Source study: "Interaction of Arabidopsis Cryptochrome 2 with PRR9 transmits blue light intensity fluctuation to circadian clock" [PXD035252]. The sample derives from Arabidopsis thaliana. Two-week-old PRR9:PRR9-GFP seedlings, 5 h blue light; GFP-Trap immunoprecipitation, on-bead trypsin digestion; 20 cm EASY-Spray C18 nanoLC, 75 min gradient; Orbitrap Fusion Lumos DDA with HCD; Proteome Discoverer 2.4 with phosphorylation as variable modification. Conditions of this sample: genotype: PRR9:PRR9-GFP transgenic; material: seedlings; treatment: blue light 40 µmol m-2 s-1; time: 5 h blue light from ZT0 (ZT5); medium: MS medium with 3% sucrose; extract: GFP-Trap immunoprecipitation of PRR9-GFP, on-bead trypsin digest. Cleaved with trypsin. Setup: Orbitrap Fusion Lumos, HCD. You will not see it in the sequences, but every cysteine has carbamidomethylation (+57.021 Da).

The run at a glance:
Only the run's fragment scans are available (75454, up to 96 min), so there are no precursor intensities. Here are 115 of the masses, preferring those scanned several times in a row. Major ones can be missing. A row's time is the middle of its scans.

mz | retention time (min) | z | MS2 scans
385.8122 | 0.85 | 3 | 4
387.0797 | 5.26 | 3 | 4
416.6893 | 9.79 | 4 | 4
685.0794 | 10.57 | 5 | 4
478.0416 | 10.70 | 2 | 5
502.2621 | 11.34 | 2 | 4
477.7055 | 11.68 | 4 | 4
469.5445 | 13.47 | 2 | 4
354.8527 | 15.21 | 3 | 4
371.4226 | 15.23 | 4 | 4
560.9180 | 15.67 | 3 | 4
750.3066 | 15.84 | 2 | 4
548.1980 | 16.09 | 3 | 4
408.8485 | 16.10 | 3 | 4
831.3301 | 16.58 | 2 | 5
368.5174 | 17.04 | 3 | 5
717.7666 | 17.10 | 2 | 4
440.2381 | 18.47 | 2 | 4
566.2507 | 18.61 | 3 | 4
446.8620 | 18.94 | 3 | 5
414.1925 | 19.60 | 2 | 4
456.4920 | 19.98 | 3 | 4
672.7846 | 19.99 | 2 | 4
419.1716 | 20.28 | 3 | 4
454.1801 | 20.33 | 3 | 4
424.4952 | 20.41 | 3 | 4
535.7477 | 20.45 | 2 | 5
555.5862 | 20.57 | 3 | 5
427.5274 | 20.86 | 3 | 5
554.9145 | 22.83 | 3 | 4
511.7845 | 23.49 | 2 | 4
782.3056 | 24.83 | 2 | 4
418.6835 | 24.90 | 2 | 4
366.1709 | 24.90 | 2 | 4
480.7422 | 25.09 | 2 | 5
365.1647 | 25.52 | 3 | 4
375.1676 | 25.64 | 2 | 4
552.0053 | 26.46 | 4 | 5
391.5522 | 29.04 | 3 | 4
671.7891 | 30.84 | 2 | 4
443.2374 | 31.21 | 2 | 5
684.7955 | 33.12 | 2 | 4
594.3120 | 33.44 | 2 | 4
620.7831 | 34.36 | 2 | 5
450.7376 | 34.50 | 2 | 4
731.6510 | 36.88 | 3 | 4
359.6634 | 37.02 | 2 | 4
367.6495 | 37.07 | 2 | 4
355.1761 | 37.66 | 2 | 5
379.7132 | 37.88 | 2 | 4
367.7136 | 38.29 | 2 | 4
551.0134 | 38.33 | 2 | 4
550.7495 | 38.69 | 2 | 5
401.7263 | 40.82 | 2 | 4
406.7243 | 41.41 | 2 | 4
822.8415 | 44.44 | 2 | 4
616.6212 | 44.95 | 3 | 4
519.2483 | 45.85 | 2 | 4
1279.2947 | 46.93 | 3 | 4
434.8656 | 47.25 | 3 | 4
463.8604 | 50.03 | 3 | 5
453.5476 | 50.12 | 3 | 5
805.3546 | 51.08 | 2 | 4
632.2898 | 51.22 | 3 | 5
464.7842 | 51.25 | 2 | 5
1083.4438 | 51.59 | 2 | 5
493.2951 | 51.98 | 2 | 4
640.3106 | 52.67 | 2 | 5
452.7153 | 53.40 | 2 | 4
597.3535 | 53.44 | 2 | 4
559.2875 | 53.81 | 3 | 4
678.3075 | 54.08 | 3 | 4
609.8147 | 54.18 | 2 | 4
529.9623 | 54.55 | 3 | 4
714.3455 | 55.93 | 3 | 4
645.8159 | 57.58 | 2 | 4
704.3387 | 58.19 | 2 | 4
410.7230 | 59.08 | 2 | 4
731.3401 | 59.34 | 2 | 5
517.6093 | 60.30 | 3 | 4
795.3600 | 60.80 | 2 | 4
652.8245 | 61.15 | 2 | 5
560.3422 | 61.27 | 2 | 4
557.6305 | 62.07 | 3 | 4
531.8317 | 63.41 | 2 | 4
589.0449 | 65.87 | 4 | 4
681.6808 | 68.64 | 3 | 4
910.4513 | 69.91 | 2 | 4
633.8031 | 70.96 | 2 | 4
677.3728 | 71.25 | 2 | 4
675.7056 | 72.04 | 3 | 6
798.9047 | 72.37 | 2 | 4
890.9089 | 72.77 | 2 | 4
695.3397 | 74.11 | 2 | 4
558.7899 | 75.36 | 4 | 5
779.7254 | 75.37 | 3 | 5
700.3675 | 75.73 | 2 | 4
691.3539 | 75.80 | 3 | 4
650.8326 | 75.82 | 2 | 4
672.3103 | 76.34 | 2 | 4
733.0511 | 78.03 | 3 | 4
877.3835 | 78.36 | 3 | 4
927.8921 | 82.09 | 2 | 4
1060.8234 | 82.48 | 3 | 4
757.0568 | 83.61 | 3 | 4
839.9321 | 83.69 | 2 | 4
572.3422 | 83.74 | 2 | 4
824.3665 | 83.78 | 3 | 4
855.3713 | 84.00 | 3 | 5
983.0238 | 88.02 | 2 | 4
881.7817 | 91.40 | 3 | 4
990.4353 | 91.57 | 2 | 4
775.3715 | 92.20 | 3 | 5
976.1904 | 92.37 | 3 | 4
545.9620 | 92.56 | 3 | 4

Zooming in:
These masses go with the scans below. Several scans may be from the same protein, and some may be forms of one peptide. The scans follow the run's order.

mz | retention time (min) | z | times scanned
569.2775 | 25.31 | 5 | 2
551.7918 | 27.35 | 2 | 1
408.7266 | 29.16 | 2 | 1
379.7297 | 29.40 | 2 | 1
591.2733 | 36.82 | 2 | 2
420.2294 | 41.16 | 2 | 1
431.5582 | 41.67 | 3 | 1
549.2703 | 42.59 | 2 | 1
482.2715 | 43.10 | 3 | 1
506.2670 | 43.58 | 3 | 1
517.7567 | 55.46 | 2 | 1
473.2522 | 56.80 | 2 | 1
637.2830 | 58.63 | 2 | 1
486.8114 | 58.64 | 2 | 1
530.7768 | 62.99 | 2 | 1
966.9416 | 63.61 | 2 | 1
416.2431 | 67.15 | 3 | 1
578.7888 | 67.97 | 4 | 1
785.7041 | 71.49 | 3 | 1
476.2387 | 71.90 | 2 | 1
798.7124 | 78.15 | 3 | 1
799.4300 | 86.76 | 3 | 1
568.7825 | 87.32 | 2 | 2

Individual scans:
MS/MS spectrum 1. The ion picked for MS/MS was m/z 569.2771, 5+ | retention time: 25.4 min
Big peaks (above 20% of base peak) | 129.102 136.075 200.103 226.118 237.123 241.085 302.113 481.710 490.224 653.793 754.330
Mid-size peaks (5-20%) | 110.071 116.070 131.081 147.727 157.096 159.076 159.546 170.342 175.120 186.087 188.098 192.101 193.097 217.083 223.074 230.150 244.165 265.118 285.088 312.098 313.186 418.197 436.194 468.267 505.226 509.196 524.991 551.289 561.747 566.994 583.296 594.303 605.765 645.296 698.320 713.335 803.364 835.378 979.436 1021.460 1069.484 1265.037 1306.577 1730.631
Call: TYAQIKPSETTSTKPSTGEHDDGHVR - 0.90
From: AT5G66420 protein (At5g66420, Q9FJZ7)
Peaks accounted for: a2 = 237.123, y12^2+ = 653.793, imm(Y) = 136.075, y6 = 698.320, y20^3+ = 713.335, y4 = 468.267, imm(H) = 110.071, b2 = 265.118, y20^2+ = 1069.484, y10^2+ = 561.747, y12 = 1306.577, b10-H2O^2+ = 551.289, y1 = 175.120, y5 = 583.296, y9 = 1021.460, y7^2+ = 418.197, y15-NH3^2+ = 803.364, y7 = 835.378, AQI internal = 313.186, y12^3+ = 436.194

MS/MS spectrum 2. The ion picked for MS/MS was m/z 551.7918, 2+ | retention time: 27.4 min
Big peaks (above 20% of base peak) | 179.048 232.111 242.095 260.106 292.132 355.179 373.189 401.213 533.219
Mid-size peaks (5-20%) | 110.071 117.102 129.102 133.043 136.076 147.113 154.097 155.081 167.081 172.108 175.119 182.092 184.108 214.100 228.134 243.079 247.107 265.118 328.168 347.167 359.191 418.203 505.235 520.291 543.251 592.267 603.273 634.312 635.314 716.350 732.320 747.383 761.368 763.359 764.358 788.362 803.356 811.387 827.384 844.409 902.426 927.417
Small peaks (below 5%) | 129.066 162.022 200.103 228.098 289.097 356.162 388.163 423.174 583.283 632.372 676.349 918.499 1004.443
Call: LNQALEAESK - 0.90
From: Myosin-6 (XI-2, Q9LKB9)
Peaks accounted for: y1-H2O = 129.102, b2 = 228.134, y1 = 147.113, y7 = 747.383, y6 = 676.349

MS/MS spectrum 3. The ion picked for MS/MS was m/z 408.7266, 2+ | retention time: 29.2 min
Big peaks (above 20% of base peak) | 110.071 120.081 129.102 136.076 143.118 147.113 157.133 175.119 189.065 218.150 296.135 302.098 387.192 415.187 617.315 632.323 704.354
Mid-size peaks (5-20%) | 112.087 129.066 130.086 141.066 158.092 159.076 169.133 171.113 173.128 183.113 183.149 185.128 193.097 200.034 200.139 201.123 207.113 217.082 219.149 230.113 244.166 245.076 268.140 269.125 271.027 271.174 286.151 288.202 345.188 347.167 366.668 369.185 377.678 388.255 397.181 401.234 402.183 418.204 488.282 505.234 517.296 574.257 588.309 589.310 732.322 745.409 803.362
Call: ALDEGIAK - 0.99
From: 1,4-dihydroxy-2-naphthoyl-CoA synthase, peroxisomal (MENB, Q8GYN9)
Peaks accounted for: a2 = 157.133, y6 = 632.323, y2 = 218.150, DEG internal = 302.098, y1-H2O = 129.102, y1 = 147.113, b2 = 185.128, y4 = 388.255, y5 = 517.296, y2-H2O = 200.139, y1-NH3 = 130.086, y2-NH3 = 201.123, y7 = 745.409

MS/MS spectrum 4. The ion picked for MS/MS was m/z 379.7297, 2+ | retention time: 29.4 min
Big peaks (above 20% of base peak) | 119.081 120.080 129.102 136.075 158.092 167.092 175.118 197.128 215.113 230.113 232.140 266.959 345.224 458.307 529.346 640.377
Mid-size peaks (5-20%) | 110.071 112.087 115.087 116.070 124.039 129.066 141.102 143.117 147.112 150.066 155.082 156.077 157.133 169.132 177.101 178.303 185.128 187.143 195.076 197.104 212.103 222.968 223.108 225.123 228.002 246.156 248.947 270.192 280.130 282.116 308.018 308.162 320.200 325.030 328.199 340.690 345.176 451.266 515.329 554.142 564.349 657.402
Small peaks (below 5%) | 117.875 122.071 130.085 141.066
Call: TQAILGR - 0.99
From: AT5G66420 protein (At5g66420, Q9FJZ7)
Peaks accounted for: y5 = 529.346, y1 = 175.118, y2 = 232.140, y3 = 345.224, b2 = 230.113, y4 = 458.307, y2-NH3 = 215.113, y6-NH3 = 640.377, y1-NH3 = 158.092, y3-NH3 = 328.199, imm(R-NH3) = 112.087, y6 = 657.402, b2-H2O = 212.103

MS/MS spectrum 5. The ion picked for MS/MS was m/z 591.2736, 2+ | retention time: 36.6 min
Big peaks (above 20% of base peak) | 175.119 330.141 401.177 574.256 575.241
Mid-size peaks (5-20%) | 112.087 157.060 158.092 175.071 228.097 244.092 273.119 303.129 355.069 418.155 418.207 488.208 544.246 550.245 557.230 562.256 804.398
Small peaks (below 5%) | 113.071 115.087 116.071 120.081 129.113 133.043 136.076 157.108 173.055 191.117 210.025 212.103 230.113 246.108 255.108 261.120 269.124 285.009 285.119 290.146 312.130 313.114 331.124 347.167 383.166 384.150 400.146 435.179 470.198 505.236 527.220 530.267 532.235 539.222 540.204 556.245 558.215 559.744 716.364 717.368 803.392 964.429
Call: AFCSGGDQALR - 0.55 / anything else - 0.45
From: 1,4-dihydroxy-2-naphthoyl-CoA synthase, peroxisomal (MENB, Q8GYN9), if the peptide is right
Peaks accounted for: y1 = 175.119, y1-NH3 = 158.092, imm(R-NH3) = 112.087, a2 = 191.117, y8 = 803.392, imm(F) = 120.081, imm(C(cam)) = 133.043, y1-H2O = 157.108, y7 = 716.364, imm(R) = 129.113

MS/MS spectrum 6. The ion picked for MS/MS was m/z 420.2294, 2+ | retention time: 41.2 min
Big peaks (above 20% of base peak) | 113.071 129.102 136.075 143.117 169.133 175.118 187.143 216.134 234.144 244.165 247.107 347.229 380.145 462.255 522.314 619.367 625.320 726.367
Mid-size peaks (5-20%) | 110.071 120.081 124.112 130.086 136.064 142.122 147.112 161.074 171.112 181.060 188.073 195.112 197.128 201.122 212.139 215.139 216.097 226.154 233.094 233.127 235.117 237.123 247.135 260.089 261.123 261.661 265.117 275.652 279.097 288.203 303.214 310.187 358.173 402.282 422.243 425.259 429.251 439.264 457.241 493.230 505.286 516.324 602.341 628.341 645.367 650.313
Call: ITYDLSK - 0.99
From: Protein ASPARTIC PROTEASE IN GUARD CELL 1 (ASPG1, Q9LS40)
Peaks accounted for: imm(Y) = 136.075, TYD internal = 380.145, y1-H2O = 129.102, y2 = 234.144, y6 = 726.367, a2 = 187.143, y5 = 625.320, y3 = 347.229, y2-H2O = 216.134, y4 = 462.255, y1 = 147.112, y1-NH3 = 130.086, b2 = 215.139, b2-H2O = 197.128, b4 = 493.230

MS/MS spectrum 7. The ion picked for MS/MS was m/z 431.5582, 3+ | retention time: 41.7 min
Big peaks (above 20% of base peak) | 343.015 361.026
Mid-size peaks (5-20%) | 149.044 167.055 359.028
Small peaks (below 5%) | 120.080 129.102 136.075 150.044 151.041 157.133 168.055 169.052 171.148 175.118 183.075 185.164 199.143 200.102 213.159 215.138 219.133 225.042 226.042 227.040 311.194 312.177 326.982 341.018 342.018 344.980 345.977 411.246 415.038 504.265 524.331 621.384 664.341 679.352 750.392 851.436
Call: AQLEDDPIVHR - 0.90
From: 26S proteasome non-ATPase regulatory subunit 11 homolog (RPN6, Q9LP45)
Peaks accounted for: y5 = 621.384, y1 = 175.118, y3 = 411.246, b2 = 200.102, y2 = 312.177, b2-NH3 = 183.075, y4 = 524.331, y7 = 851.436, y5^2+ = 311.194

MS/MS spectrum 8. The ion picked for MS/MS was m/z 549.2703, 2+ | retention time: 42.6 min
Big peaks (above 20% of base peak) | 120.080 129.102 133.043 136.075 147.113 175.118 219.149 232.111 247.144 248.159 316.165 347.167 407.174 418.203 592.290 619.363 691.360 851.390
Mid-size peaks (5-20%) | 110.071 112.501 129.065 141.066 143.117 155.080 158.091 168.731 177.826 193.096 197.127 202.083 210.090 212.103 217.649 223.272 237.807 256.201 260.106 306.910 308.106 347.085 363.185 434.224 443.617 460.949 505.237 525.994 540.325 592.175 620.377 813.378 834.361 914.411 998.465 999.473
Call: VFCVGTADTK - 0.99
From: AT5G66420 protein (At5g66420, Q9FJZ7)
Peaks accounted for: imm(F) = 120.080, y6 = 592.290, a2 = 219.149, y7 = 691.360, y8 = 851.390, y2 = 248.159, y1-H2O = 129.102, b2 = 247.144, imm(C(cam)) = 133.043, CV-CO internal = 232.111, y1 = 147.113, b3 = 407.174, y9 isotope = 999.473, FC internal = 308.106, y9 = 998.465, y8-NH3 = 834.361, y4 = 434.224, y3 = 363.185, CV internal = 260.106

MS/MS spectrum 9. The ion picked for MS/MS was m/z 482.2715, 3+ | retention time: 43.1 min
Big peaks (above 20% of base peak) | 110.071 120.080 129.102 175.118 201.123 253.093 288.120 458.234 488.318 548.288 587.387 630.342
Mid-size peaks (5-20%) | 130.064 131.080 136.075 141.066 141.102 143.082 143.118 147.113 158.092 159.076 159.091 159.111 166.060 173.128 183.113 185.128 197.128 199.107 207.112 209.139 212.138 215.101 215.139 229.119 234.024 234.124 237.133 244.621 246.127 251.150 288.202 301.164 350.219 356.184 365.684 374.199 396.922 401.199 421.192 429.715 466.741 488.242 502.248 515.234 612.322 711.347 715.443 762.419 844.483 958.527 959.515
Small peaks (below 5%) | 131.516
Call: IHVHNEQVSLIR - 0.99
From: AT5G66420 protein (At5g66420, Q9FJZ7)
Peaks accounted for: y4 = 488.318, y1 = 175.118, y5 = 587.387, imm(H) = 110.071, b2 = 251.150, b6^2+ = 365.684, y8 = 958.527, b7^2+ = 429.715, b5^2+ = 301.164, b3 = 350.219, y6 = 715.443, y7 = 844.483, y2 = 288.202, y1-NH3 = 158.092

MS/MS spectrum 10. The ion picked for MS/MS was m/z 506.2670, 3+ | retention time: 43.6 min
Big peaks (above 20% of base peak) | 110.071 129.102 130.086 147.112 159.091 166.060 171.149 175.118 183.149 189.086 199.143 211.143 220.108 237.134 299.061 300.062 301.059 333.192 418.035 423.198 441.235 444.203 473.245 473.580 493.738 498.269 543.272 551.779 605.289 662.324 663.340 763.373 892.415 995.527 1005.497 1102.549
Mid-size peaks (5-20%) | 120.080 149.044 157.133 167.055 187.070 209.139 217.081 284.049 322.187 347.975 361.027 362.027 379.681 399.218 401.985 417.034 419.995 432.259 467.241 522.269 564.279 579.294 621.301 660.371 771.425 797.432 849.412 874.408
Call: VHGEVPTHEVVWK - 0.99
From: 1,4-dihydroxy-2-naphthoyl-CoA synthase, peroxisomal (MENB, Q8GYN9)
Peaks accounted for: b2 = 237.134, imm(H) = 110.071, b9^2+ = 493.738, y1-H2O = 129.102, imm(W) = 159.091, y12^3+ isotope = 473.580, y12^3+ = 473.245, y1 = 147.112, b10^2+ = 543.272, y2 = 333.192, y8^2+ = 498.269, y1-NH3 = 130.086, y8 = 995.527, b4 = 423.198, y5 = 660.371, a2 = 209.139, y6^2+ = 399.218, b5 = 522.269, PTHEV internal = 564.279, y6 = 797.432, y3 = 432.259

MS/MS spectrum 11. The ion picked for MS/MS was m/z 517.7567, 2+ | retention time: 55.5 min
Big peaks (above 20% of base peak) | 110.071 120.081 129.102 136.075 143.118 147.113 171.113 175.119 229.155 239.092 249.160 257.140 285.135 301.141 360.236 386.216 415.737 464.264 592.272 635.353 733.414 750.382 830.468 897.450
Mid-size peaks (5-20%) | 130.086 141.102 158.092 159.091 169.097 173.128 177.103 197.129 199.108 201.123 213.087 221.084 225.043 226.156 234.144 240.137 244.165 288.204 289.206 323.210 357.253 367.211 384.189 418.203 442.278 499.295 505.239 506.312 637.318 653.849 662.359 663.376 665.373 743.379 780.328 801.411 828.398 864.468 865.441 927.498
Call: HFDEFLAR - 0.99
From: Myosin-6 (XI-2, Q9LKB9)
Peaks accounted for: imm(H) = 110.071, y7 = 897.450, y6 = 750.382, y1 = 175.119, a2 = 257.140, imm(F) = 120.081, b2 = 285.135, y5 = 635.353, y4 = 506.312, y1-NH3 = 158.092

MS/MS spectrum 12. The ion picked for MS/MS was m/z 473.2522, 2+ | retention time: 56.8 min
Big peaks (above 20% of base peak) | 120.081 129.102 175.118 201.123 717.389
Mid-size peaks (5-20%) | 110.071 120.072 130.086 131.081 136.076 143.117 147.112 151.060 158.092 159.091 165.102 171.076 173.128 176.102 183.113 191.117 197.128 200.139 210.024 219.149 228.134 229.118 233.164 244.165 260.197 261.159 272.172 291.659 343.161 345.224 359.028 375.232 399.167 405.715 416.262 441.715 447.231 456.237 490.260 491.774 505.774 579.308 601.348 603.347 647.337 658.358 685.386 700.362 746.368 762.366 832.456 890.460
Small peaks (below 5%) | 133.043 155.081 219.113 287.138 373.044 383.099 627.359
Call: DLNLDVTR - 0.99
From: DAR GTPase 3, chloroplastic (DGP3, Q8H1F6)
Peaks accounted for: a2 = 201.123, y6 = 717.389, y1 = 175.118, y4 = 490.260, y6-NH3 = 700.362, y3 = 375.232, b2 = 229.118, b3 = 343.161, y1-NH3 = 158.092, y5 = 603.347

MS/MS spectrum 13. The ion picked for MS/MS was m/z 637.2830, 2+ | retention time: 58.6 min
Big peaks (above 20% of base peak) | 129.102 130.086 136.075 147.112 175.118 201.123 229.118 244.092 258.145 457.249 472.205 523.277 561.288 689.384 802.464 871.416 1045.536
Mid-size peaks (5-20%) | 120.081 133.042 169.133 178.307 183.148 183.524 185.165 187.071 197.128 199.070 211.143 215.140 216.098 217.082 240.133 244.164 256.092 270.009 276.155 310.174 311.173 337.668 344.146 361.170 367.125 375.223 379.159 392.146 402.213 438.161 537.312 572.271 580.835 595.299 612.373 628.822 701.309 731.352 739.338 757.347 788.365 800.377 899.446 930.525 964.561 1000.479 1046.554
Call: EGSEAVEDFYK - 0.99
From: Calmodulin-binding transcription activator 5 (CAMTA5, O23463)
Peaks accounted for: y1 = 147.112, y1-H2O = 129.102, imm(Y) = 136.075, y3 = 457.249, y7 = 871.416, y1-NH3 = 130.086, y6 = 800.377, y5 = 701.309, b3-H2O = 256.092, y2 = 310.174, imm(F) = 120.081, y4 = 572.271, y8 = 1000.479, EDF internal = 392.146, b2 = 187.071
Looks chimeric with: DLDQLKADVEK (2+, m/z 637.34): b2 = 229.118, y2 = 276.155, b3 = 344.146, y3 = 375.223, b4 = 472.205, y5 = 561.288, y6 = 689.384, y7 = 802.464, b8 = 899.446, y8 = 930.525

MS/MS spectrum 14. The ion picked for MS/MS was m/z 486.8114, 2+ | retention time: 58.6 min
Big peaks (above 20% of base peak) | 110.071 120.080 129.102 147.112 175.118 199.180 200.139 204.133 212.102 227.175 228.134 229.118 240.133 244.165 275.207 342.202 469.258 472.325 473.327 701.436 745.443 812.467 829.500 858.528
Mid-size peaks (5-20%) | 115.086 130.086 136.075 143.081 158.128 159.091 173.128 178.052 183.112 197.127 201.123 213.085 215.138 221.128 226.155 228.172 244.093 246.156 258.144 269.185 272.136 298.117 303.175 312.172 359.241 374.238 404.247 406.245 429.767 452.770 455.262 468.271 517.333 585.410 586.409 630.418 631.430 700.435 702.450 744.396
Call: ILDLIEKK picked at isotope +1 - 0.98
From: Myosin-6 (XI-2, Q9LKB9) (or a close relative)
Peaks accounted for: a2 = 199.180, y6 = 745.443, y1-H2O = 129.102, y7 = 858.528, b3 = 342.202, y2 = 275.207, b2 = 227.175, y1 = 147.112, y4 = 517.333, y5 = 630.418, y1-NH3 = 130.086, y3 = 404.247, y7^2+ = 429.767

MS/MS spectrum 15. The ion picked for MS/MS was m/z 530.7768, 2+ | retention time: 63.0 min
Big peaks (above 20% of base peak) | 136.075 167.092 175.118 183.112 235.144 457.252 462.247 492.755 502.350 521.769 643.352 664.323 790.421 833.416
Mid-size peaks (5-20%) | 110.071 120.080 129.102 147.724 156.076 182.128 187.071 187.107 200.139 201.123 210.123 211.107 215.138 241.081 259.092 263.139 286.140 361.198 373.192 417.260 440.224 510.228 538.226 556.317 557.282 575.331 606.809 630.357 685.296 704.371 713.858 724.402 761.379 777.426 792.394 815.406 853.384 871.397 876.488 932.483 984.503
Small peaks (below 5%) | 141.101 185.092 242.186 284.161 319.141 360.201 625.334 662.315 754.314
Call: QVEELTWR - 0.99
From: Myosin-6 (XI-2, Q9LKB9) (or a close relative)
Peaks accounted for: y6 = 833.416, p-H2O^2+ = 521.769, y3 = 462.247, y1 = 175.118, y4 = 575.331, y5 = 704.371, a2 = 200.139, y6-H2O = 815.406, y2 = 361.198, b2-NH3 = 211.107, b2-H2O = 210.123, y7 = 932.483

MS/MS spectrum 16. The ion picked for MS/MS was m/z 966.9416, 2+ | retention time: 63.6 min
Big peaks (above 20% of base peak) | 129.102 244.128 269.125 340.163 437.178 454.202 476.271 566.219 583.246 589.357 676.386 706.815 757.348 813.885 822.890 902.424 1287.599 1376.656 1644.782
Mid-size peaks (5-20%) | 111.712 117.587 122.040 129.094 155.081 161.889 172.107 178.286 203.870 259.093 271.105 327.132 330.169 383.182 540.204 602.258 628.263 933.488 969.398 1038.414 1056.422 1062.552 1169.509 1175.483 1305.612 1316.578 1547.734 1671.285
Call: SSNPGNANEEEQSLKDTL - 0.99
From: Calmodulin-binding transcription activator 5 (CAMTA5, O23463)
Peaks accounted for: y4 = 476.271, NPG internal = 269.125, y15^2+ = 822.890, PGNA internal = 340.163, y15 = 1644.782, y5 = 589.357, y12 = 1376.656, y6 = 676.386, PGNANE internal = 583.246, y15-H2O^2+ = 813.885, PGNAN internal = 454.202, y11-H2O = 1287.599, b6-NH3 = 540.204, b3-H2O = 271.105, b7 = 628.263, y3-H2O = 330.169, y11 = 1305.612, y9 = 1062.552, y14 = 1547.734, y8 = 933.488

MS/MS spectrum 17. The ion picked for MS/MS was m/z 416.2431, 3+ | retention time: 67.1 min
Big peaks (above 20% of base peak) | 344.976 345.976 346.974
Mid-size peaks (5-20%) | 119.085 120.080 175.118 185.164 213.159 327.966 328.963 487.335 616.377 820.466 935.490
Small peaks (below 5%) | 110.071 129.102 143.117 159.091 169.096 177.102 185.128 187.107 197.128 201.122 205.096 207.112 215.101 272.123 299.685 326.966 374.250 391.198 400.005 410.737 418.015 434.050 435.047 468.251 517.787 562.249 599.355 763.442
Call: VLVDGFEIAKR - 0.99
From: T-complex protein 1 subunit zeta 1 (CCT6A, Q9M888) (or a close relative)
Peaks accounted for: a2 = 185.164, y8 = 935.490, y5 = 616.377, y7 = 820.466, y1 = 175.118, imm(F) = 120.080, y4 = 487.335, b2 = 213.159, y3 = 374.250, y8^2+ = 468.251, y7^2+ = 410.737, VDG internal = 272.123, y6 = 763.442, y5-H2O^2+ = 299.685, y5-NH3 = 599.355, y9^2+ = 517.787

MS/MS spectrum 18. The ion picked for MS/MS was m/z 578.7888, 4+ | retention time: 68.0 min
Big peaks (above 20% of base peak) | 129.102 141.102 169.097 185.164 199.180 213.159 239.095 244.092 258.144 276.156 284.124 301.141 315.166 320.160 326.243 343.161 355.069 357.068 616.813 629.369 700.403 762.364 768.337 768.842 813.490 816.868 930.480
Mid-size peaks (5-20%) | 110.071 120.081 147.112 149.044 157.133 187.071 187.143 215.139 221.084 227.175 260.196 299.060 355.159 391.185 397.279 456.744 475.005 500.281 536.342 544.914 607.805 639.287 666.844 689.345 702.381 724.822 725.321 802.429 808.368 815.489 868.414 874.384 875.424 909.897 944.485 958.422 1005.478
Call: VILAPADPSDEAQHWYKDEK - 0.90
From: Ricin B-like lectin EULS3 (EULS3, Q945P1)
Peaks accounted for: a2 = 185.164, y13^2+ = 816.868, PAD internal = 284.124, b2 = 213.159, y1-H2O = 129.102, b3 = 326.243, y2 = 276.156, y2-H2O = 258.144, y12^2+ isotope = 768.842, y12^2+ = 768.337, y14^2+ = 874.384, y16^3+ = 639.287, b4 = 397.279, y13^3+ = 544.914, y7 = 1005.478, y6 = 868.414, APAD internal = 355.159, y16^2+ = 958.422, y1 = 147.112, y11^2+ isotope = 725.321, y3 = 391.185, y11^2+ = 724.822, y15^2+ = 909.897, imm(H) = 110.071

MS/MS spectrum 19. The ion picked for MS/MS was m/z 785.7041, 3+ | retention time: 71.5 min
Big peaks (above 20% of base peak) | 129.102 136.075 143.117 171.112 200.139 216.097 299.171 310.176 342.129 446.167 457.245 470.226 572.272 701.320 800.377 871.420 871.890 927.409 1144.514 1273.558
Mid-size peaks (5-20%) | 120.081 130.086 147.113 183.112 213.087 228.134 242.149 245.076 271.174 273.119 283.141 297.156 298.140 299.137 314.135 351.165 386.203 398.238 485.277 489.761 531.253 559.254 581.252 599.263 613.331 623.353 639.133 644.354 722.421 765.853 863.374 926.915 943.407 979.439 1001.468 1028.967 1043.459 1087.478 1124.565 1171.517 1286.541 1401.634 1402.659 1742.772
Compared with scan 13, this peptide measures about 1081.54 Da heavier. Recurring here: that scan's y1, y2, y3, y4, y5, y6 and y7.
Call: GLQVSQPDEKEGSEAVEDFYK - 0.99
From: Calmodulin-binding transcription activator 5 (CAMTA5, O23463)
Peaks accounted for: b3 = 299.171, y15^2+ = 871.890, a2 = 143.117, y2 = 310.176, b2 = 171.112, y10 = 1144.514, y5 = 701.320, y1-H2O = 129.102, y3 = 457.245, SQ internal = 216.097, y11 = 1273.558, y16-NH3^2+ = 927.409, QV-CO internal = 200.139, PDE internal = 342.129, y4 = 572.272, imm(Y) = 136.075, y7 = 871.420, y6 = 800.377, PDEK internal = 470.226, y1 = 147.113, QV internal = 228.134, y15 = 1742.772, PD internal = 213.087, y13^2+ = 765.853, y18^2+ = 1028.967, y17^2+ = 979.439, y12 = 1401.634, y9 = 1087.478, y16-H2O^2+ = 926.915, y5^2+ = 351.165, y1-NH3 = 130.086, PDEKE internal = 599.263, LQ internal = 242.149, imm(F) = 120.081, a3 = 271.174, DE internal = 245.076, y15-NH3^2+ = 863.374, b6 = 613.331, b5 = 485.277, b4 = 398.238

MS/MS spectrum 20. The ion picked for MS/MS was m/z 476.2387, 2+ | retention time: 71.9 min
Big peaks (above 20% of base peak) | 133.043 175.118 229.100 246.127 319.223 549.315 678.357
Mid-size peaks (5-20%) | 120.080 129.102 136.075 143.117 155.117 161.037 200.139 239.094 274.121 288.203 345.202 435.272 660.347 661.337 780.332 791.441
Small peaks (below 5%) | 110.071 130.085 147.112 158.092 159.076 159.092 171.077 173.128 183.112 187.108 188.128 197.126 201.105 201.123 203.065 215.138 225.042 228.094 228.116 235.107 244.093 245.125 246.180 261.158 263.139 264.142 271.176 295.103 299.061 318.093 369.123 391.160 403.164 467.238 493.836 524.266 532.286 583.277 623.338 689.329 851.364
Call: CLENFLR - 0.99
From: AT5G66420 protein (At5g66420, Q9FJZ7)
Peaks accounted for: a2 = 246.127, y5 = 678.357, y4 = 549.315, y1 = 175.118, a1 = 133.043, y6 = 791.441, imm(F) = 120.080, y5-H2O = 660.347, b2 = 274.121, y3 = 435.272, y2 = 288.203, EN internal = 244.093, y1-NH3 = 158.092, y2-NH3 = 271.176, ENF internal = 391.160, b3 = 403.164, p-H2O^2+ = 467.238, y4-NH3 = 532.286, FL internal = 261.158

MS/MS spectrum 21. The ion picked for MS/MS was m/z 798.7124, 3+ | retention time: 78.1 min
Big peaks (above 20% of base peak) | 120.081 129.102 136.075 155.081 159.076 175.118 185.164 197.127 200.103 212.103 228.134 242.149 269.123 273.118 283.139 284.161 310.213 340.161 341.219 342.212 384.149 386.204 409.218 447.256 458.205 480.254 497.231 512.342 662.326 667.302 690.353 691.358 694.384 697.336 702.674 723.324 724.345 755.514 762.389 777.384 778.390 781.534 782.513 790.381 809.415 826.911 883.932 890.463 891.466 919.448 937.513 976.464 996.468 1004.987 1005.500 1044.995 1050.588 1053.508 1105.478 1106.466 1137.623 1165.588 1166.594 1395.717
Relative to scan 16, the neutral mass is about 461.25 Da heavier. Shifted by that mass, divided by the ion's charge: that scan's y4 to 937.513 (y8 here), y5 to 1050.588 (y9 here), y6 to 1137.623 (y10 here), y15^2+ to 1053.508 (y19^2+ here).
Call: SSNPGNANEEEQSLKDTLAAYR - 0.99
From: Calmodulin-binding transcription activator 5 (CAMTA5, O23463)
Peaks accounted for: y19^2+ = 1053.508, y7 = 809.415, y1 = 175.118, y19^3+ = 702.674, y8 = 937.513, y6 = 694.384, y10 = 1137.623, y16^2+ = 919.448, y15^2+ = 883.932, y19-NH3^2+ = 1044.995, y18^2+ = 1004.987, NPG internal = 269.123, y17^2+ = 976.464, y4 = 480.254, PGNA internal = 340.161, y9 = 1050.588, y13^2+ = 762.389, y14^2+ = 826.911, imm(Y) = 136.075, y3 = 409.218, y18-NH3^2+ = 996.468

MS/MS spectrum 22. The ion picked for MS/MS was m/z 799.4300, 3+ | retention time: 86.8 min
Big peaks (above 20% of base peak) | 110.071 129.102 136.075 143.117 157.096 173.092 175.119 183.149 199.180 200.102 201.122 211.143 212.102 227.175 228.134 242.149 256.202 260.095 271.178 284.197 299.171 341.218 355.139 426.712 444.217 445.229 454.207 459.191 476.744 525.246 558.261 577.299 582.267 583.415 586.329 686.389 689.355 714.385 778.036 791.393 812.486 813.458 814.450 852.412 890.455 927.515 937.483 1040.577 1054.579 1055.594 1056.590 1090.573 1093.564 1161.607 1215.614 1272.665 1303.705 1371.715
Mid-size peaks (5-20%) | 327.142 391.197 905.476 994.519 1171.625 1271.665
Call: HHGIPFYVAAPLTSVDLSLSSGK - 0.90
From: Methylthioribose-1-phosphate isomerase (At2g05830, Q9ZUG4)
Peaks accounted for: imm(Y) = 136.075, y1-H2O = 129.102, b7 = 852.412, b12 = 1303.705, y15-H2O^2+ = 714.385, b7^2+ = 426.712, b10 = 1093.564, imm(H) = 110.071, b6 = 689.355, b4 = 445.229, y9 = 905.476

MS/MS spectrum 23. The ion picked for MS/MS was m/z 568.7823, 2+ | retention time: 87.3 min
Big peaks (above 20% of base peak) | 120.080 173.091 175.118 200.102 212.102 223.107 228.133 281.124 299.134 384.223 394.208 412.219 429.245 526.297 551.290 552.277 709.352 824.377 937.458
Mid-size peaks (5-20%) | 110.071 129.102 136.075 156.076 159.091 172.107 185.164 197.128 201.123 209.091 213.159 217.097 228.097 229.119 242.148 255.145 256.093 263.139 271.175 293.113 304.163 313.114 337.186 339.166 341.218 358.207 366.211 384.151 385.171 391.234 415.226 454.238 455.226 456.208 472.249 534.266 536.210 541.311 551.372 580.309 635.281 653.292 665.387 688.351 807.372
Relative to scan 7, the neutral mass is about 156.10 Da lighter. Shared peaks include that scan's b2. Shifted by that mass: scan 7's y2 to 156.076 (y1 here), y3 to 255.145 (y2 here).
Call: AQLEDDPIVH - 0.95
From: 26S proteasome non-ATPase regulatory subunit 11 homolog (RPN6, Q9LP45)
Peaks accounted for: y7 = 824.377, b2 = 200.102, y8 = 937.458, y2 = 255.145, y6-H2O^2+ = 339.166, a2 = 172.107, y5 = 580.309, imm(H) = 110.071, y1 = 156.076

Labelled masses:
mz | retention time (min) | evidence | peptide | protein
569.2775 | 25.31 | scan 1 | TYAQIKPSETTSTKPSTGEHDDGHVR | AT5G66420 protein (Q9FJZ7)
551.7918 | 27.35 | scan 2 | LNQALEAESK | XI-2
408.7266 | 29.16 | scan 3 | ALDEGIAK | MENB
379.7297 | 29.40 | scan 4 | TQAILGR | AT5G66420 protein (Q9FJZ7)
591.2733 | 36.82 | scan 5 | AFCSGGDQALR (uncertain) | MENB, if the peptide is right
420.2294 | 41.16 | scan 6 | ITYDLSK | ASPG1
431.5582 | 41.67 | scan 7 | AQLEDDPIVHR | RPN6
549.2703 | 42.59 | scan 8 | VFCVGTADTK | AT5G66420 protein (Q9FJZ7)
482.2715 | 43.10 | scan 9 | IHVHNEQVSLIR | AT5G66420 protein (Q9FJZ7)
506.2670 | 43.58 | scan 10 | VHGEVPTHEVVWK | MENB
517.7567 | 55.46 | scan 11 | HFDEFLAR | XI-2
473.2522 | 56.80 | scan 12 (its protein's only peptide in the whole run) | DLNLDVTR | DGP3 (rests on one peptide)
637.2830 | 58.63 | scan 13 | EGSEAVEDFYK | CAMTA5
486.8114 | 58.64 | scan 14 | ILDLIEKK picked at isotope +1 | XI-2 (or a close relative)
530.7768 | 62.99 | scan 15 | QVEELTWR | XI-2 (or a close relative)
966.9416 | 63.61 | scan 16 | SSNPGNANEEEQSLKDTL | CAMTA5
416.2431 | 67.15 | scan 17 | VLVDGFEIAKR | CCT6A (or a close relative)
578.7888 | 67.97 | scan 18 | VILAPADPSDEAQHWYKDEK | EULS3
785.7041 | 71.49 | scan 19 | GLQVSQPDEKEGSEAVEDFYK | CAMTA5
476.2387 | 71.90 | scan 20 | CLENFLR | AT5G66420 protein (Q9FJZ7)
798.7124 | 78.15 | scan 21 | SSNPGNANEEEQSLKDTLAAYR | CAMTA5
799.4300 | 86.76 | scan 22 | HHGIPFYVAAPLTSVDLSLSSGK | At2g05830
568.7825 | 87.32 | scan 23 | AQLEDDPIVH | RPN6

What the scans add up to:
- Scans 1, 4, 8, 9 and 20: 5 peptides of AT5G66420 protein (At5g66420, Q9FJZ7). These scans cover residues 8-17, 103-109, 327-338, 433-458 and 482-488 of its 754 residues.
- Scans 2, 11, 14 and 15: 4 peptides of Myosin-6 (XI-2, Q9LKB9). These scans cover residues 492-499, 671-678, 896-903 and 1010-1019 of its 1505 residues. 2 of the peptides could also come from a close relative.
- Scans 3 and 10: 2 peptides of 1,4-dihydroxy-2-naphthoyl-CoA synthase, peroxisomal (MENB, Q8GYN9). These scans cover residues 49-61 and 82-89 of its 337 residues. Scan 5 may belong here too.
- Scans 7 and 23: 2 peptides of 26S proteasome non-ATPase regulatory subunit 11 homolog (RPN6, Q9LP45). These scans cover residues 307-317 of its 419 residues.
- Scans 13, 16, 19 and 21: 4 peptides of Calmodulin-binding transcription activator 5 (CAMTA5, O23463). These scans cover residues 700-721 and 845-865 of its 923 residues.